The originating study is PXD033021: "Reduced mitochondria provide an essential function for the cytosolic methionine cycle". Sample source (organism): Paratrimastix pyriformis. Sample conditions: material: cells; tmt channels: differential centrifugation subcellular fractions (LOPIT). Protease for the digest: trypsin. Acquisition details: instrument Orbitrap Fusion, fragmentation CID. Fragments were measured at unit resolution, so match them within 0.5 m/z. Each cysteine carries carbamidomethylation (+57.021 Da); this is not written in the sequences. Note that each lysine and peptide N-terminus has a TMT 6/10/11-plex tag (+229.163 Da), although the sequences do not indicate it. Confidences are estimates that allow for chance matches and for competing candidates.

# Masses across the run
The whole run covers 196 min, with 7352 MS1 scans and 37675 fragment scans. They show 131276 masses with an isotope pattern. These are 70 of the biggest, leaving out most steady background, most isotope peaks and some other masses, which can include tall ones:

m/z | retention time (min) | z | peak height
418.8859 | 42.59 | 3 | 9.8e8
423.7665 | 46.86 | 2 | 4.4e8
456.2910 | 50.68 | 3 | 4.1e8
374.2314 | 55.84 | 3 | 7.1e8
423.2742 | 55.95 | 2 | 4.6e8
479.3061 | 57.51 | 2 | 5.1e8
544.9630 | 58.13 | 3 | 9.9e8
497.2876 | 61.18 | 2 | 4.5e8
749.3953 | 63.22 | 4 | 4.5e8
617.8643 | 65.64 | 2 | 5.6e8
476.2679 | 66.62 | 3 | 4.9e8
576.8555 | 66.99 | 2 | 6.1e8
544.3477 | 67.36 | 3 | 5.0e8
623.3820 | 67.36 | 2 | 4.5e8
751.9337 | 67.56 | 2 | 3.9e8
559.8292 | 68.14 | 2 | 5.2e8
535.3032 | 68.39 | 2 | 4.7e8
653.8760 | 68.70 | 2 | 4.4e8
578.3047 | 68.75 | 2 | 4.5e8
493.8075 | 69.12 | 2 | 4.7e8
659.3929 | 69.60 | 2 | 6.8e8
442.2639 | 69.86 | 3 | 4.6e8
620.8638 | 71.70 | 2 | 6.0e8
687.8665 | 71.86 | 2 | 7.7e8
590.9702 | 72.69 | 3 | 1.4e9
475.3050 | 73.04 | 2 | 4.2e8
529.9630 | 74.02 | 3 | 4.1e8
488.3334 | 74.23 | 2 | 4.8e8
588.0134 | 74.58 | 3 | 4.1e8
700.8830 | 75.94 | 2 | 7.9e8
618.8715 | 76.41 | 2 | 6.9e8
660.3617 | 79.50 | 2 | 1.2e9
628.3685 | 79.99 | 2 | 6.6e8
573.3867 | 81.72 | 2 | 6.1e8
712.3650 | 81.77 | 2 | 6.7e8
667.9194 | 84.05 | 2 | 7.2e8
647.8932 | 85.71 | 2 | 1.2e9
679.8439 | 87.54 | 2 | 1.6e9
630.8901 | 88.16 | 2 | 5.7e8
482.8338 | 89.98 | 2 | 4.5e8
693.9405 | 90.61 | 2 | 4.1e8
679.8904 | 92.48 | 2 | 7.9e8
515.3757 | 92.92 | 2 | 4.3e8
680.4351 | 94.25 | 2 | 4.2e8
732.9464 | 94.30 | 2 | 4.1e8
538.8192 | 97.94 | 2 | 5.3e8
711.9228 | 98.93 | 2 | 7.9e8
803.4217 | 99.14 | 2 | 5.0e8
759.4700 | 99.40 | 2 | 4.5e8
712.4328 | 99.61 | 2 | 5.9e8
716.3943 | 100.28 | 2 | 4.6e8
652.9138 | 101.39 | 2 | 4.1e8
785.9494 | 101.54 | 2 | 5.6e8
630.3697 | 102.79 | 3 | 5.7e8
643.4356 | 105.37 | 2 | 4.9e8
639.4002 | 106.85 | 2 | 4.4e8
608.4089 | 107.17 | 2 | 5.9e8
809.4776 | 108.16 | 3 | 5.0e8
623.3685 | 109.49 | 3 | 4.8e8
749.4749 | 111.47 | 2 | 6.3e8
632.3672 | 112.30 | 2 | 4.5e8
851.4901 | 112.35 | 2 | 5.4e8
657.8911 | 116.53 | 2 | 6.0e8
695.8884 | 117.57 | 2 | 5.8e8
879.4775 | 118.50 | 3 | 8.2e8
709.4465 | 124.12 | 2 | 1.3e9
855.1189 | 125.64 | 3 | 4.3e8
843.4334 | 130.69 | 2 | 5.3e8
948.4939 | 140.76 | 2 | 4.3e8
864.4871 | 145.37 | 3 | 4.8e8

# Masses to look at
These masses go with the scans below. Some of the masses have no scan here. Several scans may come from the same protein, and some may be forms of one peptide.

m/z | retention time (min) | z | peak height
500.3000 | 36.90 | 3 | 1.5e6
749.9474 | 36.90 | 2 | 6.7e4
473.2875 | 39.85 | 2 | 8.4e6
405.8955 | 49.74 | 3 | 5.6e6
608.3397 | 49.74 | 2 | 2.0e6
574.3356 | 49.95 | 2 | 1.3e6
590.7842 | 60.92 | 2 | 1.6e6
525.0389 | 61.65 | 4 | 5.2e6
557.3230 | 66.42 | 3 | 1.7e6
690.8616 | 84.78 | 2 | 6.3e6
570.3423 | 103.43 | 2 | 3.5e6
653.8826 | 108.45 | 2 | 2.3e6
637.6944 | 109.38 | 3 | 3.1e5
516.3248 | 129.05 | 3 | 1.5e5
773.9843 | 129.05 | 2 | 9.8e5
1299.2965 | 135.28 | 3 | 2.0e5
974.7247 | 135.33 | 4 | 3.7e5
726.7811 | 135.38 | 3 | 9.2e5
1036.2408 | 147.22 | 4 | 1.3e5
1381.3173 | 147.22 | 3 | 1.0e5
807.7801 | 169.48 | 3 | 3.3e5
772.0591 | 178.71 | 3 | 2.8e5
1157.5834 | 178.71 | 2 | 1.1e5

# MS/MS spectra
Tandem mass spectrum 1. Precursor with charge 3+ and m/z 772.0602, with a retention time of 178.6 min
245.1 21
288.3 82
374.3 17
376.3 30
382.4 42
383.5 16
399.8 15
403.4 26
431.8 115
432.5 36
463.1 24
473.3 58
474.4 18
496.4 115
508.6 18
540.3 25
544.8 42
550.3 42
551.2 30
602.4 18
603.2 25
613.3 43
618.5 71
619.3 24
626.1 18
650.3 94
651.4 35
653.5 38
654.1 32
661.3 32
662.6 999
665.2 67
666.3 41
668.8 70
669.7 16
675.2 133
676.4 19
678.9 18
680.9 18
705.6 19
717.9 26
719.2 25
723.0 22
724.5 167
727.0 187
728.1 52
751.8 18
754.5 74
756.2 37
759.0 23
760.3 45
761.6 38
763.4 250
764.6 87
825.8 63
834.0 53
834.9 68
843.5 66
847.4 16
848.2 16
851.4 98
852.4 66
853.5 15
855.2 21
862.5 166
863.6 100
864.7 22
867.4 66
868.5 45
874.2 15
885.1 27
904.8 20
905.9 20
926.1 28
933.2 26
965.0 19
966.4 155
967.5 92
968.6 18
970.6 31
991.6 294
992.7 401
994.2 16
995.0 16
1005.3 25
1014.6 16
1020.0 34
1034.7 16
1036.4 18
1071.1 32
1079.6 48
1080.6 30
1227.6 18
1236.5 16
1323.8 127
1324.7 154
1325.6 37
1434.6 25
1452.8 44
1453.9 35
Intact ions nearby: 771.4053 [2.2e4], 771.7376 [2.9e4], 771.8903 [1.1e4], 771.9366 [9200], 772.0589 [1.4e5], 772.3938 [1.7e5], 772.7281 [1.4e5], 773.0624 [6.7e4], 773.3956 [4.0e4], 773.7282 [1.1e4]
What it could be:
  GEYALVEPFIDWDFDLR [0.99]
Source protein: Synapsin Ia (PAPYR_9103, A0ABQ8U993)
Fragment matches: {"288.3": "y2", "403.4": "y3", "550.3": "y4", "665.2": "y5", "851.4": "y6", "966.4": "y7", "1079.6": "y8", "540.3": "y8++", "1323.8": "y10", "662.6": "y10++", "1452.8": "y11", "727.0": "y11++", "650.3": "b4", "763.4": "b5", "862.5": "b6", "431.8": "b6++", "991.6": "b7", "496.4": "b7++", "544.8": "b8++", "618.5": "b9++", "675.2": "b10++", "651.4": "b4 isotope", "764.6": "b5 isotope", "852.4": "y6 isotope", "863.6": "b6 isotope", "967.5": "y7 isotope", "1080.6": "y8 isotope", "1453.9": "y11 isotope"}

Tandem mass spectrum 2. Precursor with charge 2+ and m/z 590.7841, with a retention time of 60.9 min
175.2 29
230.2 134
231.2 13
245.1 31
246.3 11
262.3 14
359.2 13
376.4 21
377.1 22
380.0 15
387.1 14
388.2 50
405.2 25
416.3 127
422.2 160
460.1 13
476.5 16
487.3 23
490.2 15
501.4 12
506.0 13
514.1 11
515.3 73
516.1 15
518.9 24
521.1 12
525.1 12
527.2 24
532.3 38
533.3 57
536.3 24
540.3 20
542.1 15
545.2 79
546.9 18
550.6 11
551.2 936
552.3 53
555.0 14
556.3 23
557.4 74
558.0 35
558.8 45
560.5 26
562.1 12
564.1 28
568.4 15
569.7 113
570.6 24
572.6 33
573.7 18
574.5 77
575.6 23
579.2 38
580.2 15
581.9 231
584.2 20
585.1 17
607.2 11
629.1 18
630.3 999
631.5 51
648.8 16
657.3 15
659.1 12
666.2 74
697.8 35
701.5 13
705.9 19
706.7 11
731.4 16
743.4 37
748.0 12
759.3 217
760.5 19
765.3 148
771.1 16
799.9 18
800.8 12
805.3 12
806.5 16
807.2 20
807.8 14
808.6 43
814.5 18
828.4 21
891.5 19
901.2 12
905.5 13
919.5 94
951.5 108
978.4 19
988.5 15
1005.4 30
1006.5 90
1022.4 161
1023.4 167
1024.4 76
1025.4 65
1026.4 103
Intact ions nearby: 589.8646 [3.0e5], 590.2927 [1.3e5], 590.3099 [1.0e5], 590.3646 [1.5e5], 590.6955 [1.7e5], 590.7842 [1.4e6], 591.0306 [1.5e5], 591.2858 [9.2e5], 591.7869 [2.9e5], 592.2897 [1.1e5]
What it could be:
  WVDECSR [0.99]
Source protein: Synapsin Ia (PAPYR_9103, A0ABQ8U993)
Fragment matches: {"175.2": "y1", "422.2": "y3", "551.2": "y4", "666.2": "y5", "765.3": "y6", "416.3": "b1", "515.3": "b2", "630.3": "b3", "759.3": "b4", "919.5": "b5", "1006.5": "b6", "245.1": "y2-NH3", "405.2": "y3-NH3", "533.3": "y4-H2O", "388.2": "a1", "487.3": "a2", "581.9": "prec-H2O++", "516.1": "b2 isotope", "552.3": "y4 isotope", "631.5": "b3 isotope", "760.5": "b4 isotope"}

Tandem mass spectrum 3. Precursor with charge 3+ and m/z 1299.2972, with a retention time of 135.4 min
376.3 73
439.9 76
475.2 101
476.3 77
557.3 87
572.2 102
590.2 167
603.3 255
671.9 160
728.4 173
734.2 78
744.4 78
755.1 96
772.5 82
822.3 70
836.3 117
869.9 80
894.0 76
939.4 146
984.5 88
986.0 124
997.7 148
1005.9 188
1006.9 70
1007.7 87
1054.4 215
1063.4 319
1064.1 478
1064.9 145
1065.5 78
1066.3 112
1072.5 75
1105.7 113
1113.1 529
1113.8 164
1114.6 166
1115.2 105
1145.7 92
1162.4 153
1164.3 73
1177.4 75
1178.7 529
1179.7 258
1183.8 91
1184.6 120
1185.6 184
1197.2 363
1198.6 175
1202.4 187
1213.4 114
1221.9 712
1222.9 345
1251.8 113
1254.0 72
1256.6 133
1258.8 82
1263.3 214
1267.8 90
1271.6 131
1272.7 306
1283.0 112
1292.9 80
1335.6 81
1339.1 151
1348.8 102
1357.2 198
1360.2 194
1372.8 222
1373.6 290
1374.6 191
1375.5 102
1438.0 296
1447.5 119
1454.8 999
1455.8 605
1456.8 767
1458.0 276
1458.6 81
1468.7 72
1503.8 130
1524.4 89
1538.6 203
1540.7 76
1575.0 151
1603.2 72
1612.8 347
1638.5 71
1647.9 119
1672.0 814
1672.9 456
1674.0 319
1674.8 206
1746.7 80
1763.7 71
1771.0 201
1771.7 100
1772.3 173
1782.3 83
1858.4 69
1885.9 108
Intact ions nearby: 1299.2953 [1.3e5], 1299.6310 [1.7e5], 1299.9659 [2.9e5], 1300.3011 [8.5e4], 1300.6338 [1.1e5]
What it could be:
  RADSFQEDLYPETNDDVPAMTSAEYFAGAVK [0.99]
Source protein: Coronin (PAPYR_8225, A0ABQ8UB24)
Fragment matches: {"376.3": "y1", "1113.8": "y8", "1184.6": "y9", "1372.8": "y11", "1503.8": "y12", "1575.0": "y13", "1672.0": "y14", "1771.0": "y15", "1221.9": "y21++", "1178.7": "b8", "590.2": "b8++", "1454.8": "b10", "1063.4": "b16++", "1113.1": "b17++", "1197.2": "b19++", "1456.8": "b24++", "1538.6": "b25++", "1164.3": "y20-H2O++", "1638.5": "b27-H2O++", "1179.7": "b8 isotope", "1455.8": "b10 isotope", "1672.9": "y14 isotope"}

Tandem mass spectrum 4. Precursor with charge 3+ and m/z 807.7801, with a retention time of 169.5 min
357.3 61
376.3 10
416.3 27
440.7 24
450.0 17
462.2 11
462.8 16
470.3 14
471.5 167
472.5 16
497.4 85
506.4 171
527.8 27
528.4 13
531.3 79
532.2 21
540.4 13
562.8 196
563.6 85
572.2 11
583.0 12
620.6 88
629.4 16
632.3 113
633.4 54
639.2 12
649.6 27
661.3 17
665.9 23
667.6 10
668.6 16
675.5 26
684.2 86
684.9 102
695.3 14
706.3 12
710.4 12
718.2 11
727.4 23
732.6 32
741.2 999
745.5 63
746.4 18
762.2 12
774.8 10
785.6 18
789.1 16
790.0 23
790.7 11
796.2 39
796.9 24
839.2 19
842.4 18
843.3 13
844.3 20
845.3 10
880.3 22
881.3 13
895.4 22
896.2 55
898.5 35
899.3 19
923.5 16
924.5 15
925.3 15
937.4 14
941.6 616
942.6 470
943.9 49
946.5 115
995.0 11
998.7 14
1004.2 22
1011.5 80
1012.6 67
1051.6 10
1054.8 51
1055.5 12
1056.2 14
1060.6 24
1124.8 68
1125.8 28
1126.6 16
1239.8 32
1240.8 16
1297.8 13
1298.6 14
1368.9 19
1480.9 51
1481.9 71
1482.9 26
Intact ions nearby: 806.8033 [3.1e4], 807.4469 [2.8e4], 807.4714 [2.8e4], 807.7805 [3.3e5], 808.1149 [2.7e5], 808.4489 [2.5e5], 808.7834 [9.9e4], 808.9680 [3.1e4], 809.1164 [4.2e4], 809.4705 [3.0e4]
What it could be:
  YFQETLLDQLPVLTDLQR [0.99]
Source protein: Zinc finger MYND domain protein (PAPYR_1671, A0ABQ8US60)
Fragment matches: {"416.3": "y3", "531.3": "y4", "632.3": "y5", "745.5": "y6", "941.6": "y8", "471.5": "y8++", "1054.8": "y9", "527.8": "y9++", "649.6": "y11++", "898.5": "b5", "1011.5": "b6", "506.4": "b6++", "1124.8": "b7", "562.8": "b7++", "1239.8": "b8", "620.6": "b8++", "684.2": "b9++", "1480.9": "b10", "741.2": "b10++", "727.4": "y6-H2O", "675.5": "b9-H2O++", "532.2": "y4 isotope", "633.4": "y5 isotope", "746.4": "y6 isotope", "942.6": "y8 isotope", "1125.8": "b7 isotope", "1240.8": "b8 isotope"}

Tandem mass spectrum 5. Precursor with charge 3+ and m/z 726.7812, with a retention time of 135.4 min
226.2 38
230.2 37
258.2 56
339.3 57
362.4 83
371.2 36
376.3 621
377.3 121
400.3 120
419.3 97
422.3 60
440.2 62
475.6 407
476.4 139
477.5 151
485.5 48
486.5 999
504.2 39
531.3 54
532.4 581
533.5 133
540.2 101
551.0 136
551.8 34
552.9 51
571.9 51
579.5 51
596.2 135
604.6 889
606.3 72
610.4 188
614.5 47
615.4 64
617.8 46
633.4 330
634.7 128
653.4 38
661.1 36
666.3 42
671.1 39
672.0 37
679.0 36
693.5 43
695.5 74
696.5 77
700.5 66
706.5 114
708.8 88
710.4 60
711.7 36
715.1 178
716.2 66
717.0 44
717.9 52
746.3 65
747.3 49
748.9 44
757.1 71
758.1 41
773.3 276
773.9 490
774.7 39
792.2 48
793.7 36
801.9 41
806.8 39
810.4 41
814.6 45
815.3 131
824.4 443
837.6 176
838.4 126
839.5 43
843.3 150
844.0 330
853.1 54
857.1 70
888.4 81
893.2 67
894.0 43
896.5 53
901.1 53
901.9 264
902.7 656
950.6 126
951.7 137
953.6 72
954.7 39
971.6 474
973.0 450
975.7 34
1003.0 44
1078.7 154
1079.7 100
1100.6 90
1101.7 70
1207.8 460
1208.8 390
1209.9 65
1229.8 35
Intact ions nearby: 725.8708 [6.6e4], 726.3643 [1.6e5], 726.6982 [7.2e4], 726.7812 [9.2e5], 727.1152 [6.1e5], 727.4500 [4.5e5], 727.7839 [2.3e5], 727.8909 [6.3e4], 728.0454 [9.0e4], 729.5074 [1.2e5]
What it could be:
  VAPLLNLQEPQLTGVK [0.99]
Source protein: Zinc finger MYND domain protein (PAPYR_1671, A0ABQ8US60)
Fragment matches: {"376.3": "y1", "532.4": "y3", "633.4": "y4", "971.6": "y7", "486.5": "y7++", "1100.6": "y8", "551.0": "y8++", "400.3": "b2", "610.4": "b4", "362.4": "b5++", "837.6": "b6", "419.3": "b6++", "950.6": "b7", "1078.7": "b8", "540.2": "b8++", "1207.8": "b9", "604.6": "b9++", "773.9": "b12++", "824.4": "b13++", "901.9": "b15++", "953.6": "y7-H2O", "706.5": "b5-NH3", "377.3": "y1 isotope", "533.5": "y3 isotope", "1079.7": "b8 isotope", "1101.7": "y8 isotope", "1208.8": "b9 isotope"}

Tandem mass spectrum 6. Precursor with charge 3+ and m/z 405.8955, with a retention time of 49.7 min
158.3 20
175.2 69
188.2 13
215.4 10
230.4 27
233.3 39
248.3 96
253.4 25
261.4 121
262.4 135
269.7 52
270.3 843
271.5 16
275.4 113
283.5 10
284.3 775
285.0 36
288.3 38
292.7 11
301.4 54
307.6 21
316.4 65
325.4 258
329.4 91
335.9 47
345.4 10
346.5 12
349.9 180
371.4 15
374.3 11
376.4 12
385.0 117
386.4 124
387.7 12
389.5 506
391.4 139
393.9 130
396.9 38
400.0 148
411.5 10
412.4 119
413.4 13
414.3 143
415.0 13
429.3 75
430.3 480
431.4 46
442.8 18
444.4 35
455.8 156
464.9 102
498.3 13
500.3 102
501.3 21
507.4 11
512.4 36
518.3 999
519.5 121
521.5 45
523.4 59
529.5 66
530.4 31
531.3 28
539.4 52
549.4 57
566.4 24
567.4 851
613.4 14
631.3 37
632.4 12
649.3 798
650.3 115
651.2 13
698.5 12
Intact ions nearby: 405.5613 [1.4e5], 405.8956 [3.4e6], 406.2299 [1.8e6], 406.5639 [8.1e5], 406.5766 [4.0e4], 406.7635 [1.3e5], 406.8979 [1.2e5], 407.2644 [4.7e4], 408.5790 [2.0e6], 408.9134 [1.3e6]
What it could be:
  VTHMETLR [0.99]
Source protein: WS beta-transducin repeats protein (PAPYR_721, A0ABQ8UZB0)
Fragment matches: {"175.2": "y1", "288.3": "y2", "389.5": "y3", "518.3": "y4", "649.3": "y5", "325.4": "y5++", "393.9": "y6++", "444.4": "y7++", "329.4": "b1", "430.3": "b2", "567.4": "b3", "284.3": "b3++", "349.9": "b4++", "414.3": "b5++", "464.9": "b6++", "521.5": "b7++", "270.3": "y2-H2O", "385.0": "y6-H2O++", "412.4": "b2-H2O", "549.4": "b3-H2O", "455.8": "b6-H2O++", "539.4": "a3", "400.0": "prec-H2O+++", "413.4": "b2-H2O isotope", "431.4": "b2 isotope", "519.5": "y4 isotope", "650.3": "y5 isotope"}

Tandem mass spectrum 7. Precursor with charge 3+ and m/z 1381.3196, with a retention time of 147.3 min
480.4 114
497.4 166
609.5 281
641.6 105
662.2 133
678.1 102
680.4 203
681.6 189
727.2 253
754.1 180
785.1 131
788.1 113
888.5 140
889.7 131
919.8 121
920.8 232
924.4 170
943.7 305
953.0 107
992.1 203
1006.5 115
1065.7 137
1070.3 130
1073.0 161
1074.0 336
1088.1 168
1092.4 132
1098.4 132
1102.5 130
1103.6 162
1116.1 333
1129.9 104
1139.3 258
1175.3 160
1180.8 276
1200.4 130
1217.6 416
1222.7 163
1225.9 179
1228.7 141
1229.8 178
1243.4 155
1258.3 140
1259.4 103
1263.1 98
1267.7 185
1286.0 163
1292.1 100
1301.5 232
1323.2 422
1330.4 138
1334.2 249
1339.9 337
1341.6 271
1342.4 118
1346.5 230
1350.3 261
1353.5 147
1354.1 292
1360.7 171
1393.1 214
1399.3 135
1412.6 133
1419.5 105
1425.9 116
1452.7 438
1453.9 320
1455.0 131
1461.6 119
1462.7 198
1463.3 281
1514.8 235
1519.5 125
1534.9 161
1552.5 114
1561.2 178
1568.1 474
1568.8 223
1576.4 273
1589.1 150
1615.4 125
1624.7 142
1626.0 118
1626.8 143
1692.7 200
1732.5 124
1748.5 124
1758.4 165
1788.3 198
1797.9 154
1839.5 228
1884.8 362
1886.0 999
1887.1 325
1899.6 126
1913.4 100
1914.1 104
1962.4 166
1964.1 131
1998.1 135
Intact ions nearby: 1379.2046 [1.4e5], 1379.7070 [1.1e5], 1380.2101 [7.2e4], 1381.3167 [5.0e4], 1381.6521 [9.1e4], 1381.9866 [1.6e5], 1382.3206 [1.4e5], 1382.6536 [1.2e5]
What it could be:
  HLEAPFSQTVIDQTGSGM(+15.99)IPYYDEDLSCLYFGSR [0.90]
Source protein: Coronin (PAPYR_8225, A0ABQ8UB24)
Fragment matches: {"1102.5": "y9", "1217.6": "y10", "1346.5": "y11", "1461.6": "y12", "1624.7": "y13", "1884.8": "y15", "480.4": "b2", "680.4": "b4", "924.4": "b6", "1339.9": "b10", "1452.7": "b11", "1129.9": "b19++", "1341.6": "b22++", "1463.3": "b24++", "1222.7": "b9-H2O", "1748.5": "b29-H2O++", "609.5": "b3 or y10++", "1073.0": "y17++ or b18++", "1568.1": "b12 or b26-H2O++", "1998.1": "b17 or y16", "1453.9": "b11 isotope"}

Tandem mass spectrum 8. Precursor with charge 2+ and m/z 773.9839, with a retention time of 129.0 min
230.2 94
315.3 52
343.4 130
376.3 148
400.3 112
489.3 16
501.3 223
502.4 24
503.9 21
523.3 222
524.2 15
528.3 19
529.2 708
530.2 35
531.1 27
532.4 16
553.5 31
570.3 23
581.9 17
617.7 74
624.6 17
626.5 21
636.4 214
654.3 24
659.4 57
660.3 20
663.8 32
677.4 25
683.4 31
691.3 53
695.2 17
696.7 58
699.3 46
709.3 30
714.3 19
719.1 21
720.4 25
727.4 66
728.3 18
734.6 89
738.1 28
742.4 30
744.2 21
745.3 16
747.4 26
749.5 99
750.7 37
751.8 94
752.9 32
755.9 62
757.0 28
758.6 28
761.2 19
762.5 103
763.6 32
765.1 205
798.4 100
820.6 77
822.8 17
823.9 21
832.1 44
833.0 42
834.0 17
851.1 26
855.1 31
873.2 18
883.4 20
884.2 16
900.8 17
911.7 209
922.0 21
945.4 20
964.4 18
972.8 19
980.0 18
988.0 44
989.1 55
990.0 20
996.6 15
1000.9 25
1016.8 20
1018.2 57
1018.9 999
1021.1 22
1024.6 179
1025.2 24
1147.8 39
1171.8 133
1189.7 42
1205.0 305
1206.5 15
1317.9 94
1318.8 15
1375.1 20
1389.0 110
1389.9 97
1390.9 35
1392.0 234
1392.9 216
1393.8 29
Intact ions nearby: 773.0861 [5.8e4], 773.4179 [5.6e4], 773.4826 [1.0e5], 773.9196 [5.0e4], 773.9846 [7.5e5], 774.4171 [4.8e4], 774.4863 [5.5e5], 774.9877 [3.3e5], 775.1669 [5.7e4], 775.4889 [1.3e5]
What it could be:
  LGEPTALLFK [0.99]
Source protein: Nuclear export mediator factor NEMF (PAPYR_11165, A0ABQ8U9C9)
Fragment matches: {"376.3": "y1", "523.3": "y2", "636.4": "y3", "749.5": "y4", "820.6": "y5", "1018.9": "y7", "1147.8": "y8", "1205.0": "y9", "343.4": "b1", "400.3": "b2", "529.2": "b3", "626.5": "b4", "727.4": "b5", "798.4": "b6", "911.7": "b7", "1024.6": "b8", "1171.8": "b9", "709.3": "b5-H2O", "315.3": "a1", "501.3": "a3", "765.1": "prec-H2O++", "524.2": "y2 isotope", "530.2": "b3 isotope", "728.3": "b5 isotope", "750.7": "y4 isotope"}

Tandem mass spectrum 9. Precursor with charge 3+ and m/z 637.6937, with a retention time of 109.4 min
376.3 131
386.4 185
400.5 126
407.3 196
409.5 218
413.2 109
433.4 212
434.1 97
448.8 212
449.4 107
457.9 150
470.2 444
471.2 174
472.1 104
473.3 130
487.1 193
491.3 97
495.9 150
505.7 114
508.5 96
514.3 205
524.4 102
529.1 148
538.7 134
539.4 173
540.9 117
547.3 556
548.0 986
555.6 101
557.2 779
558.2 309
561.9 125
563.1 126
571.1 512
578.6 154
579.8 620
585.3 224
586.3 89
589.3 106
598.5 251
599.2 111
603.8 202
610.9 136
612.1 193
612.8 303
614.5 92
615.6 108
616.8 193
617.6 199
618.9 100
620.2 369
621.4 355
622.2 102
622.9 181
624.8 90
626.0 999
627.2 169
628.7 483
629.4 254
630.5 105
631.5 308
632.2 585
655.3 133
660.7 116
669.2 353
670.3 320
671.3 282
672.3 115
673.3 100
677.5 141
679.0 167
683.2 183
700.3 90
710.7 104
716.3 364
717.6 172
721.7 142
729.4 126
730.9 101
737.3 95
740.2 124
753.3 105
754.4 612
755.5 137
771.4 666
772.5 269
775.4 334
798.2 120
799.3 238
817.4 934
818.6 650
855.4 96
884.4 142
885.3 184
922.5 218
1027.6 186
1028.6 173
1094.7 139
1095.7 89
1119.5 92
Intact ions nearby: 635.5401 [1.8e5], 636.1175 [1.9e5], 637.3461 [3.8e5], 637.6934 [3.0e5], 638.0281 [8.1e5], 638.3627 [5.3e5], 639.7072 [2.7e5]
What it could be:
  QNLMTPLLTLSGHTR [0.99]
Source protein: Coronin (PAPYR_8225, A0ABQ8UB24)
Fragment matches: {"413.2": "y3", "470.2": "y4", "557.2": "y5", "670.3": "y6", "771.4": "y7", "386.4": "y7++", "884.4": "y8", "548.0": "y10++", "598.5": "y11++", "585.3": "b3", "716.3": "b4", "817.4": "b5", "1027.6": "b7", "514.3": "b7++", "571.1": "b8++", "471.2": "y4 isotope", "558.2": "y5 isotope", "586.3": "b3 isotope", "772.5": "y7 isotope"}

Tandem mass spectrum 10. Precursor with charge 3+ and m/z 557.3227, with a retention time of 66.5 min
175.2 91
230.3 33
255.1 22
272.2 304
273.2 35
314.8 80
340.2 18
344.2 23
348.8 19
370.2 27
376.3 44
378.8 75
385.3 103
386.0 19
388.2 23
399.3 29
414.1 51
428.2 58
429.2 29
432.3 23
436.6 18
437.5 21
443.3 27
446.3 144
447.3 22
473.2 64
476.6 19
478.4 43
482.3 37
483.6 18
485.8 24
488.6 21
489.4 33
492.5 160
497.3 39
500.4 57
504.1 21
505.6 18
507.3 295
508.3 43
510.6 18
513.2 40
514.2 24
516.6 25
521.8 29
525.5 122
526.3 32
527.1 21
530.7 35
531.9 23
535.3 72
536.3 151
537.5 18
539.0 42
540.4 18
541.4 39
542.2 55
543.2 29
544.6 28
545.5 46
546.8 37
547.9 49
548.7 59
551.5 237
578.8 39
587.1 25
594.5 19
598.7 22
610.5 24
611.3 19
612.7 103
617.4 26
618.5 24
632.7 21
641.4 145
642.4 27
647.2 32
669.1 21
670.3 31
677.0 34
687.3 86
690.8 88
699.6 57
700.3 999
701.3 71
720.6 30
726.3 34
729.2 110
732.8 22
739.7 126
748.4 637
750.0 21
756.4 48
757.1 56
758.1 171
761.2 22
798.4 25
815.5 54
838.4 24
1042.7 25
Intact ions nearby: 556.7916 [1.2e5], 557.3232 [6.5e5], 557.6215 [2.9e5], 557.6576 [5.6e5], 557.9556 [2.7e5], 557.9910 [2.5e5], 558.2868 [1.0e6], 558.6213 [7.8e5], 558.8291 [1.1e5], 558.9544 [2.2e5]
What it could be:
  RLEQVQQLGVDR [0.99]
Source protein: Nuclear export mediator factor NEMF (PAPYR_11165, A0ABQ8U9C9)
Fragment matches: {"175.2": "y1", "446.3": "y4", "687.3": "y6", "815.5": "y7", "1042.7": "y9", "756.4": "b4", "492.5": "b6++", "612.7": "b8++", "641.4": "b9++", "690.8": "b10++", "748.4": "b11++", "272.2": "y2-H2O", "551.5": "prec-H2O+++", "447.3": "y4 isotope"}

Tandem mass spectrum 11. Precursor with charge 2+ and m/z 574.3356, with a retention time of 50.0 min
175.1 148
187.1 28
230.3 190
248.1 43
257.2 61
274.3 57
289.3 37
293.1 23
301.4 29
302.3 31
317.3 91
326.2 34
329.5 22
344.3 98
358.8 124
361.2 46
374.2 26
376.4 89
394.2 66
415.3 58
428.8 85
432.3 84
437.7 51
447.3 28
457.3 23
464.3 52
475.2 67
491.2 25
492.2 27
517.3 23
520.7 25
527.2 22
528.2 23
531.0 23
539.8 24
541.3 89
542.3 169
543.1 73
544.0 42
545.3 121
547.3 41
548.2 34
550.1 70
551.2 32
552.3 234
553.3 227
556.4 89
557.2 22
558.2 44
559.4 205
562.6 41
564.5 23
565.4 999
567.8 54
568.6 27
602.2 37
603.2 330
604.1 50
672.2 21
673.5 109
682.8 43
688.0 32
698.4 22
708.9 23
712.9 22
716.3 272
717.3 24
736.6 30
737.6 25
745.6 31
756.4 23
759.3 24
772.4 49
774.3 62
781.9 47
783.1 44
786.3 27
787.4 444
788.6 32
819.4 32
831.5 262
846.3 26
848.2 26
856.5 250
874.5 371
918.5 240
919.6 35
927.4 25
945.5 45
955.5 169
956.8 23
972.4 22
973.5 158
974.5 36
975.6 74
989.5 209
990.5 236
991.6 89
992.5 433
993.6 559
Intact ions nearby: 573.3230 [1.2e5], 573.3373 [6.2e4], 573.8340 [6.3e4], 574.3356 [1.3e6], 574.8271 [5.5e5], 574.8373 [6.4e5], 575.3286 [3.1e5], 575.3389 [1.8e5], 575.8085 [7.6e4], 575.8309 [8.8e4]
What it could be:
  SGTQLASVR [0.99]
Source protein: Nuclear export mediator factor NEMF (PAPYR_11165, A0ABQ8U9C9)
Fragment matches: {"175.1": "y1", "274.3": "y2", "361.2": "y3", "432.3": "y4", "545.3": "y5", "673.5": "y6", "831.5": "y8", "317.3": "b1", "374.2": "b2", "475.2": "b3", "603.2": "b4", "716.3": "b5", "787.4": "b6", "874.5": "b7", "973.5": "b8", "257.2": "y2-NH3", "344.3": "y3-NH3", "457.3": "b3-H2O", "698.4": "b5-H2O", "856.5": "b7-H2O", "955.5": "b8-H2O", "289.3": "a1", "447.3": "a3", "565.4": "prec-H2O++", "604.1": "b4 isotope", "717.3": "b5 isotope", "788.6": "b6 isotope", "974.5": "b8 isotope"}

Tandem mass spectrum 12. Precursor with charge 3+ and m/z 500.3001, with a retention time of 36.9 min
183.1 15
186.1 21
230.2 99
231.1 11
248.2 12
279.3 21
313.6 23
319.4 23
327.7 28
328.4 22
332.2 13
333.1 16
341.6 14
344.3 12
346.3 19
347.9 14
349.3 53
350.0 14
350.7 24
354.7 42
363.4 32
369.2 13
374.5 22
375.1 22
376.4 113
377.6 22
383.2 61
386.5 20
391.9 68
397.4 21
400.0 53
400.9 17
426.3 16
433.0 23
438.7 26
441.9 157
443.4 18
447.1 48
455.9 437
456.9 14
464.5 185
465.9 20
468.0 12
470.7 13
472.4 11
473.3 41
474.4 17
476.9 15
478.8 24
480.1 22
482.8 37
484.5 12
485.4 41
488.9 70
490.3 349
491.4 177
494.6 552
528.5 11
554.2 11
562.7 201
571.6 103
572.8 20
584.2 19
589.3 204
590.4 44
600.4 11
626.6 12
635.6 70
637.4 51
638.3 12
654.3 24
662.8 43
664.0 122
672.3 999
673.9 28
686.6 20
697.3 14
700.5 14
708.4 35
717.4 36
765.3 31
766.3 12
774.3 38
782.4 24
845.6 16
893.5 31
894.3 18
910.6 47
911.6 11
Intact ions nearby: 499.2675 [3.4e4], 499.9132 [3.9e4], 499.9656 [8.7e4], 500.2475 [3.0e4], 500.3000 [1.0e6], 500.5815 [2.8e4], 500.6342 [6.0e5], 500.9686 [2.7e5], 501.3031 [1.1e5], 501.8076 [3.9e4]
What it could be:
  RGPNAGQVNK [0.99]
Source protein: Replication protein A subunit (PAPYR_1678, A0ABQ8UX76)
Fragment matches: {"376.4": "y1", "490.3": "y2", "589.3": "y3", "717.4": "y4", "386.5": "b1", "654.3": "b4", "363.4": "b5++", "782.4": "b6", "391.9": "b6++", "910.6": "b7", "455.9": "b7++", "562.7": "b9++", "571.6": "y3-H2O", "637.4": "b4-NH3", "494.6": "prec-H2O+++", "377.6": "y1 isotope", "590.4": "y3 isotope", "638.3": "b4-NH3 isotope", "911.6": "b7 isotope"}

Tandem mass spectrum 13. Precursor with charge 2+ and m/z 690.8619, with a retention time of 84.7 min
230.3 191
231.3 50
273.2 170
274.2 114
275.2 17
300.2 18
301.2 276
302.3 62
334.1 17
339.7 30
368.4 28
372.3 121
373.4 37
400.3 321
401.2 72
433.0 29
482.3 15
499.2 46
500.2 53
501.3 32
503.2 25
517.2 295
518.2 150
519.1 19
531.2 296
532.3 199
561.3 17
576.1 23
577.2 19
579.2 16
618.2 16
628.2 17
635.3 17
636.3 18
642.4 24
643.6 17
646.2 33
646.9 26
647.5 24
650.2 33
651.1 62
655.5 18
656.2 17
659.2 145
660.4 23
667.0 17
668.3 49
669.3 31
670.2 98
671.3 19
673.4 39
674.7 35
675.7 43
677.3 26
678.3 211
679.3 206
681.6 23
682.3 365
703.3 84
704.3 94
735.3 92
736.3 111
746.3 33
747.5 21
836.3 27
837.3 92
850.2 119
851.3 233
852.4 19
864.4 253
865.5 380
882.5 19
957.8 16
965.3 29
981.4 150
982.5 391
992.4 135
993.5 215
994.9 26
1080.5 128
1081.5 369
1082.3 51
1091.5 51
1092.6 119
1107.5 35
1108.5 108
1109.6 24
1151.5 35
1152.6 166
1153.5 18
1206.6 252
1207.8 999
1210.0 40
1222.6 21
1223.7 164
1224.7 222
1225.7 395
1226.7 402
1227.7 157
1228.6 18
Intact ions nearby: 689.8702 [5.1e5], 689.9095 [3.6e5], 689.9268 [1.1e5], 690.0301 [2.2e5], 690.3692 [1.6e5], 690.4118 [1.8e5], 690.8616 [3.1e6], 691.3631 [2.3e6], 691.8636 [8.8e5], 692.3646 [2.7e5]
What it could be:
  AVMFGEQVDR [0.99]
Source protein: Replication protein A subunit (PAPYR_1678, A0ABQ8UX76)
Fragment matches: {"517.2": "y4", "703.3": "y6", "850.2": "y7", "981.4": "y8", "1080.5": "y9", "301.2": "b1", "400.3": "b2", "531.2": "b3", "678.3": "b4", "735.3": "b5", "864.4": "b6", "992.4": "b7", "1091.5": "b8", "1206.6": "b9", "499.2": "y4-H2O", "500.2": "y4-NH3", "273.2": "a1", "372.3": "a2", "503.2": "a3", "401.2": "b2 isotope"}

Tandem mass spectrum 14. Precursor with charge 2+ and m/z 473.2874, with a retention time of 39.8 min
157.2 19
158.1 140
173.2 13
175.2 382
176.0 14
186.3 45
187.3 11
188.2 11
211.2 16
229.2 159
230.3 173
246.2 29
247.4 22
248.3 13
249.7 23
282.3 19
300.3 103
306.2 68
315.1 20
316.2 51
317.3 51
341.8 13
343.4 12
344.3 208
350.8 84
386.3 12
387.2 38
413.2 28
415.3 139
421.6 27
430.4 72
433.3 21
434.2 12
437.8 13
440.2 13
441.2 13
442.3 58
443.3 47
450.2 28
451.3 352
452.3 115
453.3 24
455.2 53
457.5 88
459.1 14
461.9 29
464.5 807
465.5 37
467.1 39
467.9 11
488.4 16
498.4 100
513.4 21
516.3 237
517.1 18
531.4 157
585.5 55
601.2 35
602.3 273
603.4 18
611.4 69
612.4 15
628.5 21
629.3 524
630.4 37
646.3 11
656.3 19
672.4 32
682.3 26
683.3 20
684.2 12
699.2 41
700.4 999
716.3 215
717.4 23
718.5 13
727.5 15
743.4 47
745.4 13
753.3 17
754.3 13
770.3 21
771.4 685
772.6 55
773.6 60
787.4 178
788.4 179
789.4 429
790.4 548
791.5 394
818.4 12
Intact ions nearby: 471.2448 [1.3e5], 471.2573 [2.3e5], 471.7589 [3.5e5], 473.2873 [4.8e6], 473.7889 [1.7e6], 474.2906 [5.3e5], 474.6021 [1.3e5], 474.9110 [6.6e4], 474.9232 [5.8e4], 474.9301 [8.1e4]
What it could be:
  NATLAAR [0.99]
Source protein: Coronin (PAPYR_8225, A0ABQ8UB24)
Fragment matches: {"175.2": "y1", "246.2": "y2", "430.4": "y4", "531.4": "y5", "602.3": "y6", "344.3": "b1", "415.3": "b2", "516.3": "b3", "629.3": "b4", "700.4": "b5", "771.4": "b6", "158.1": "y1-NH3", "229.2": "y2-NH3", "413.2": "y4-NH3", "498.4": "b3-H2O", "611.4": "b4-H2O", "682.3": "b5-H2O", "316.2": "a1", "387.2": "a2", "672.4": "a5", "743.4": "a6", "464.5": "prec-H2O++", "517.1": "b3 isotope", "603.4": "y6 isotope", "630.4": "b4 isotope"}

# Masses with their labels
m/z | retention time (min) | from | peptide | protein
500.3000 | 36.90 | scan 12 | RGPNAGQVNK | Replication protein A subunit (A0ABQ8UX76)
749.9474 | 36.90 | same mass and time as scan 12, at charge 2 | RGPNAGQVNK | Replication protein A subunit (A0ABQ8UX76)
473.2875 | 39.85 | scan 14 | NATLAAR | Coronin (A0ABQ8UB24)
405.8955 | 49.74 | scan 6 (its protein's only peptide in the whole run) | VTHMETLR | WS beta-transducin repeats protein (A0ABQ8UZB0) (rests on one peptide)
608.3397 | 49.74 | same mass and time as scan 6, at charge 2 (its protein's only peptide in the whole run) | VTHMETLR | WS beta-transducin repeats protein (A0ABQ8UZB0) (rests on one peptide)
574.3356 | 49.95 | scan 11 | SGTQLASVR | Nuclear export mediator factor NEMF (A0ABQ8U9C9)
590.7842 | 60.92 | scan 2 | WVDECSR | Synapsin Ia (A0ABQ8U993)
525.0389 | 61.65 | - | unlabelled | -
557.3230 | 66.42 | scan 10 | RLEQVQQLGVDR | Nuclear export mediator factor NEMF (A0ABQ8U9C9)
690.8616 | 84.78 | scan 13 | AVMFGEQVDR | Replication protein A subunit (A0ABQ8UX76)
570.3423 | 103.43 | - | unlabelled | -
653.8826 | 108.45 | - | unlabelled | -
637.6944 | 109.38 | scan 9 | QNLMTPLLTLSGHTR | Coronin (A0ABQ8UB24)
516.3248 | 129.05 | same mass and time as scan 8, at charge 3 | LGEPTALLFK | Nuclear export mediator factor NEMF (A0ABQ8U9C9)
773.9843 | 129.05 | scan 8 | LGEPTALLFK | Nuclear export mediator factor NEMF (A0ABQ8U9C9)
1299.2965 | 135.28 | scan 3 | RADSFQEDLYPETNDDVPAMTSAEYFAGAVK | Coronin (A0ABQ8UB24)
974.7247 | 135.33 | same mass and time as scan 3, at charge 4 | RADSFQEDLYPETNDDVPAMTSAEYFAGAVK | Coronin (A0ABQ8UB24)
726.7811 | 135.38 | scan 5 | VAPLLNLQEPQLTGVK | Zinc finger MYND domain protein (A0ABQ8US60)
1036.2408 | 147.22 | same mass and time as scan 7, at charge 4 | HLEAPFSQTVIDQTGSGM(+15.99)IPYYDEDLSCLYFGSR | Coronin (A0ABQ8UB24)
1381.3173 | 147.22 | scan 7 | HLEAPFSQTVIDQTGSGM(+15.99)IPYYDEDLSCLYFGSR | Coronin (A0ABQ8UB24)
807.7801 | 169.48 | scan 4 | YFQETLLDQLPVLTDLQR | Zinc finger MYND domain protein (A0ABQ8US60)
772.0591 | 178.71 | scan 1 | GEYALVEPFIDWDFDLR | Synapsin Ia (A0ABQ8U993)
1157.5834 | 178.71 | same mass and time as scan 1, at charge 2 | GEYALVEPFIDWDFDLR | Synapsin Ia (A0ABQ8U993)

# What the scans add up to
- Scans 1 and 2: 2 peptides of Synapsin Ia (PAPYR_9103, A0ABQ8U993). These scans cover residues 267-283 and 349-355 of its 519 residues.
- Scans 3, 7, 9 and 14: 4 peptides of Coronin (PAPYR_8225, A0ABQ8UB24). These scans cover residues 161-175, 296-329, 397-427 and 450-456 of its 513 residues.
- Scans 4 and 5: 2 peptides of Zinc finger MYND domain protein (PAPYR_1671, A0ABQ8US60). These scans cover residues 85-100 and 296-313 of its 444 residues.
- Scans 8, 10 and 11: 3 peptides of Nuclear export mediator factor NEMF (PAPYR_11165, A0ABQ8U9C9). These scans cover residues 107-118, 492-501 and 618-626 of its 1218 residues.
- Scans 12 and 13: 2 peptides of Replication protein A subunit (PAPYR_1678, A0ABQ8UX76). These scans cover residues 1502-1511 and 1527-1536 of its 1922 residues.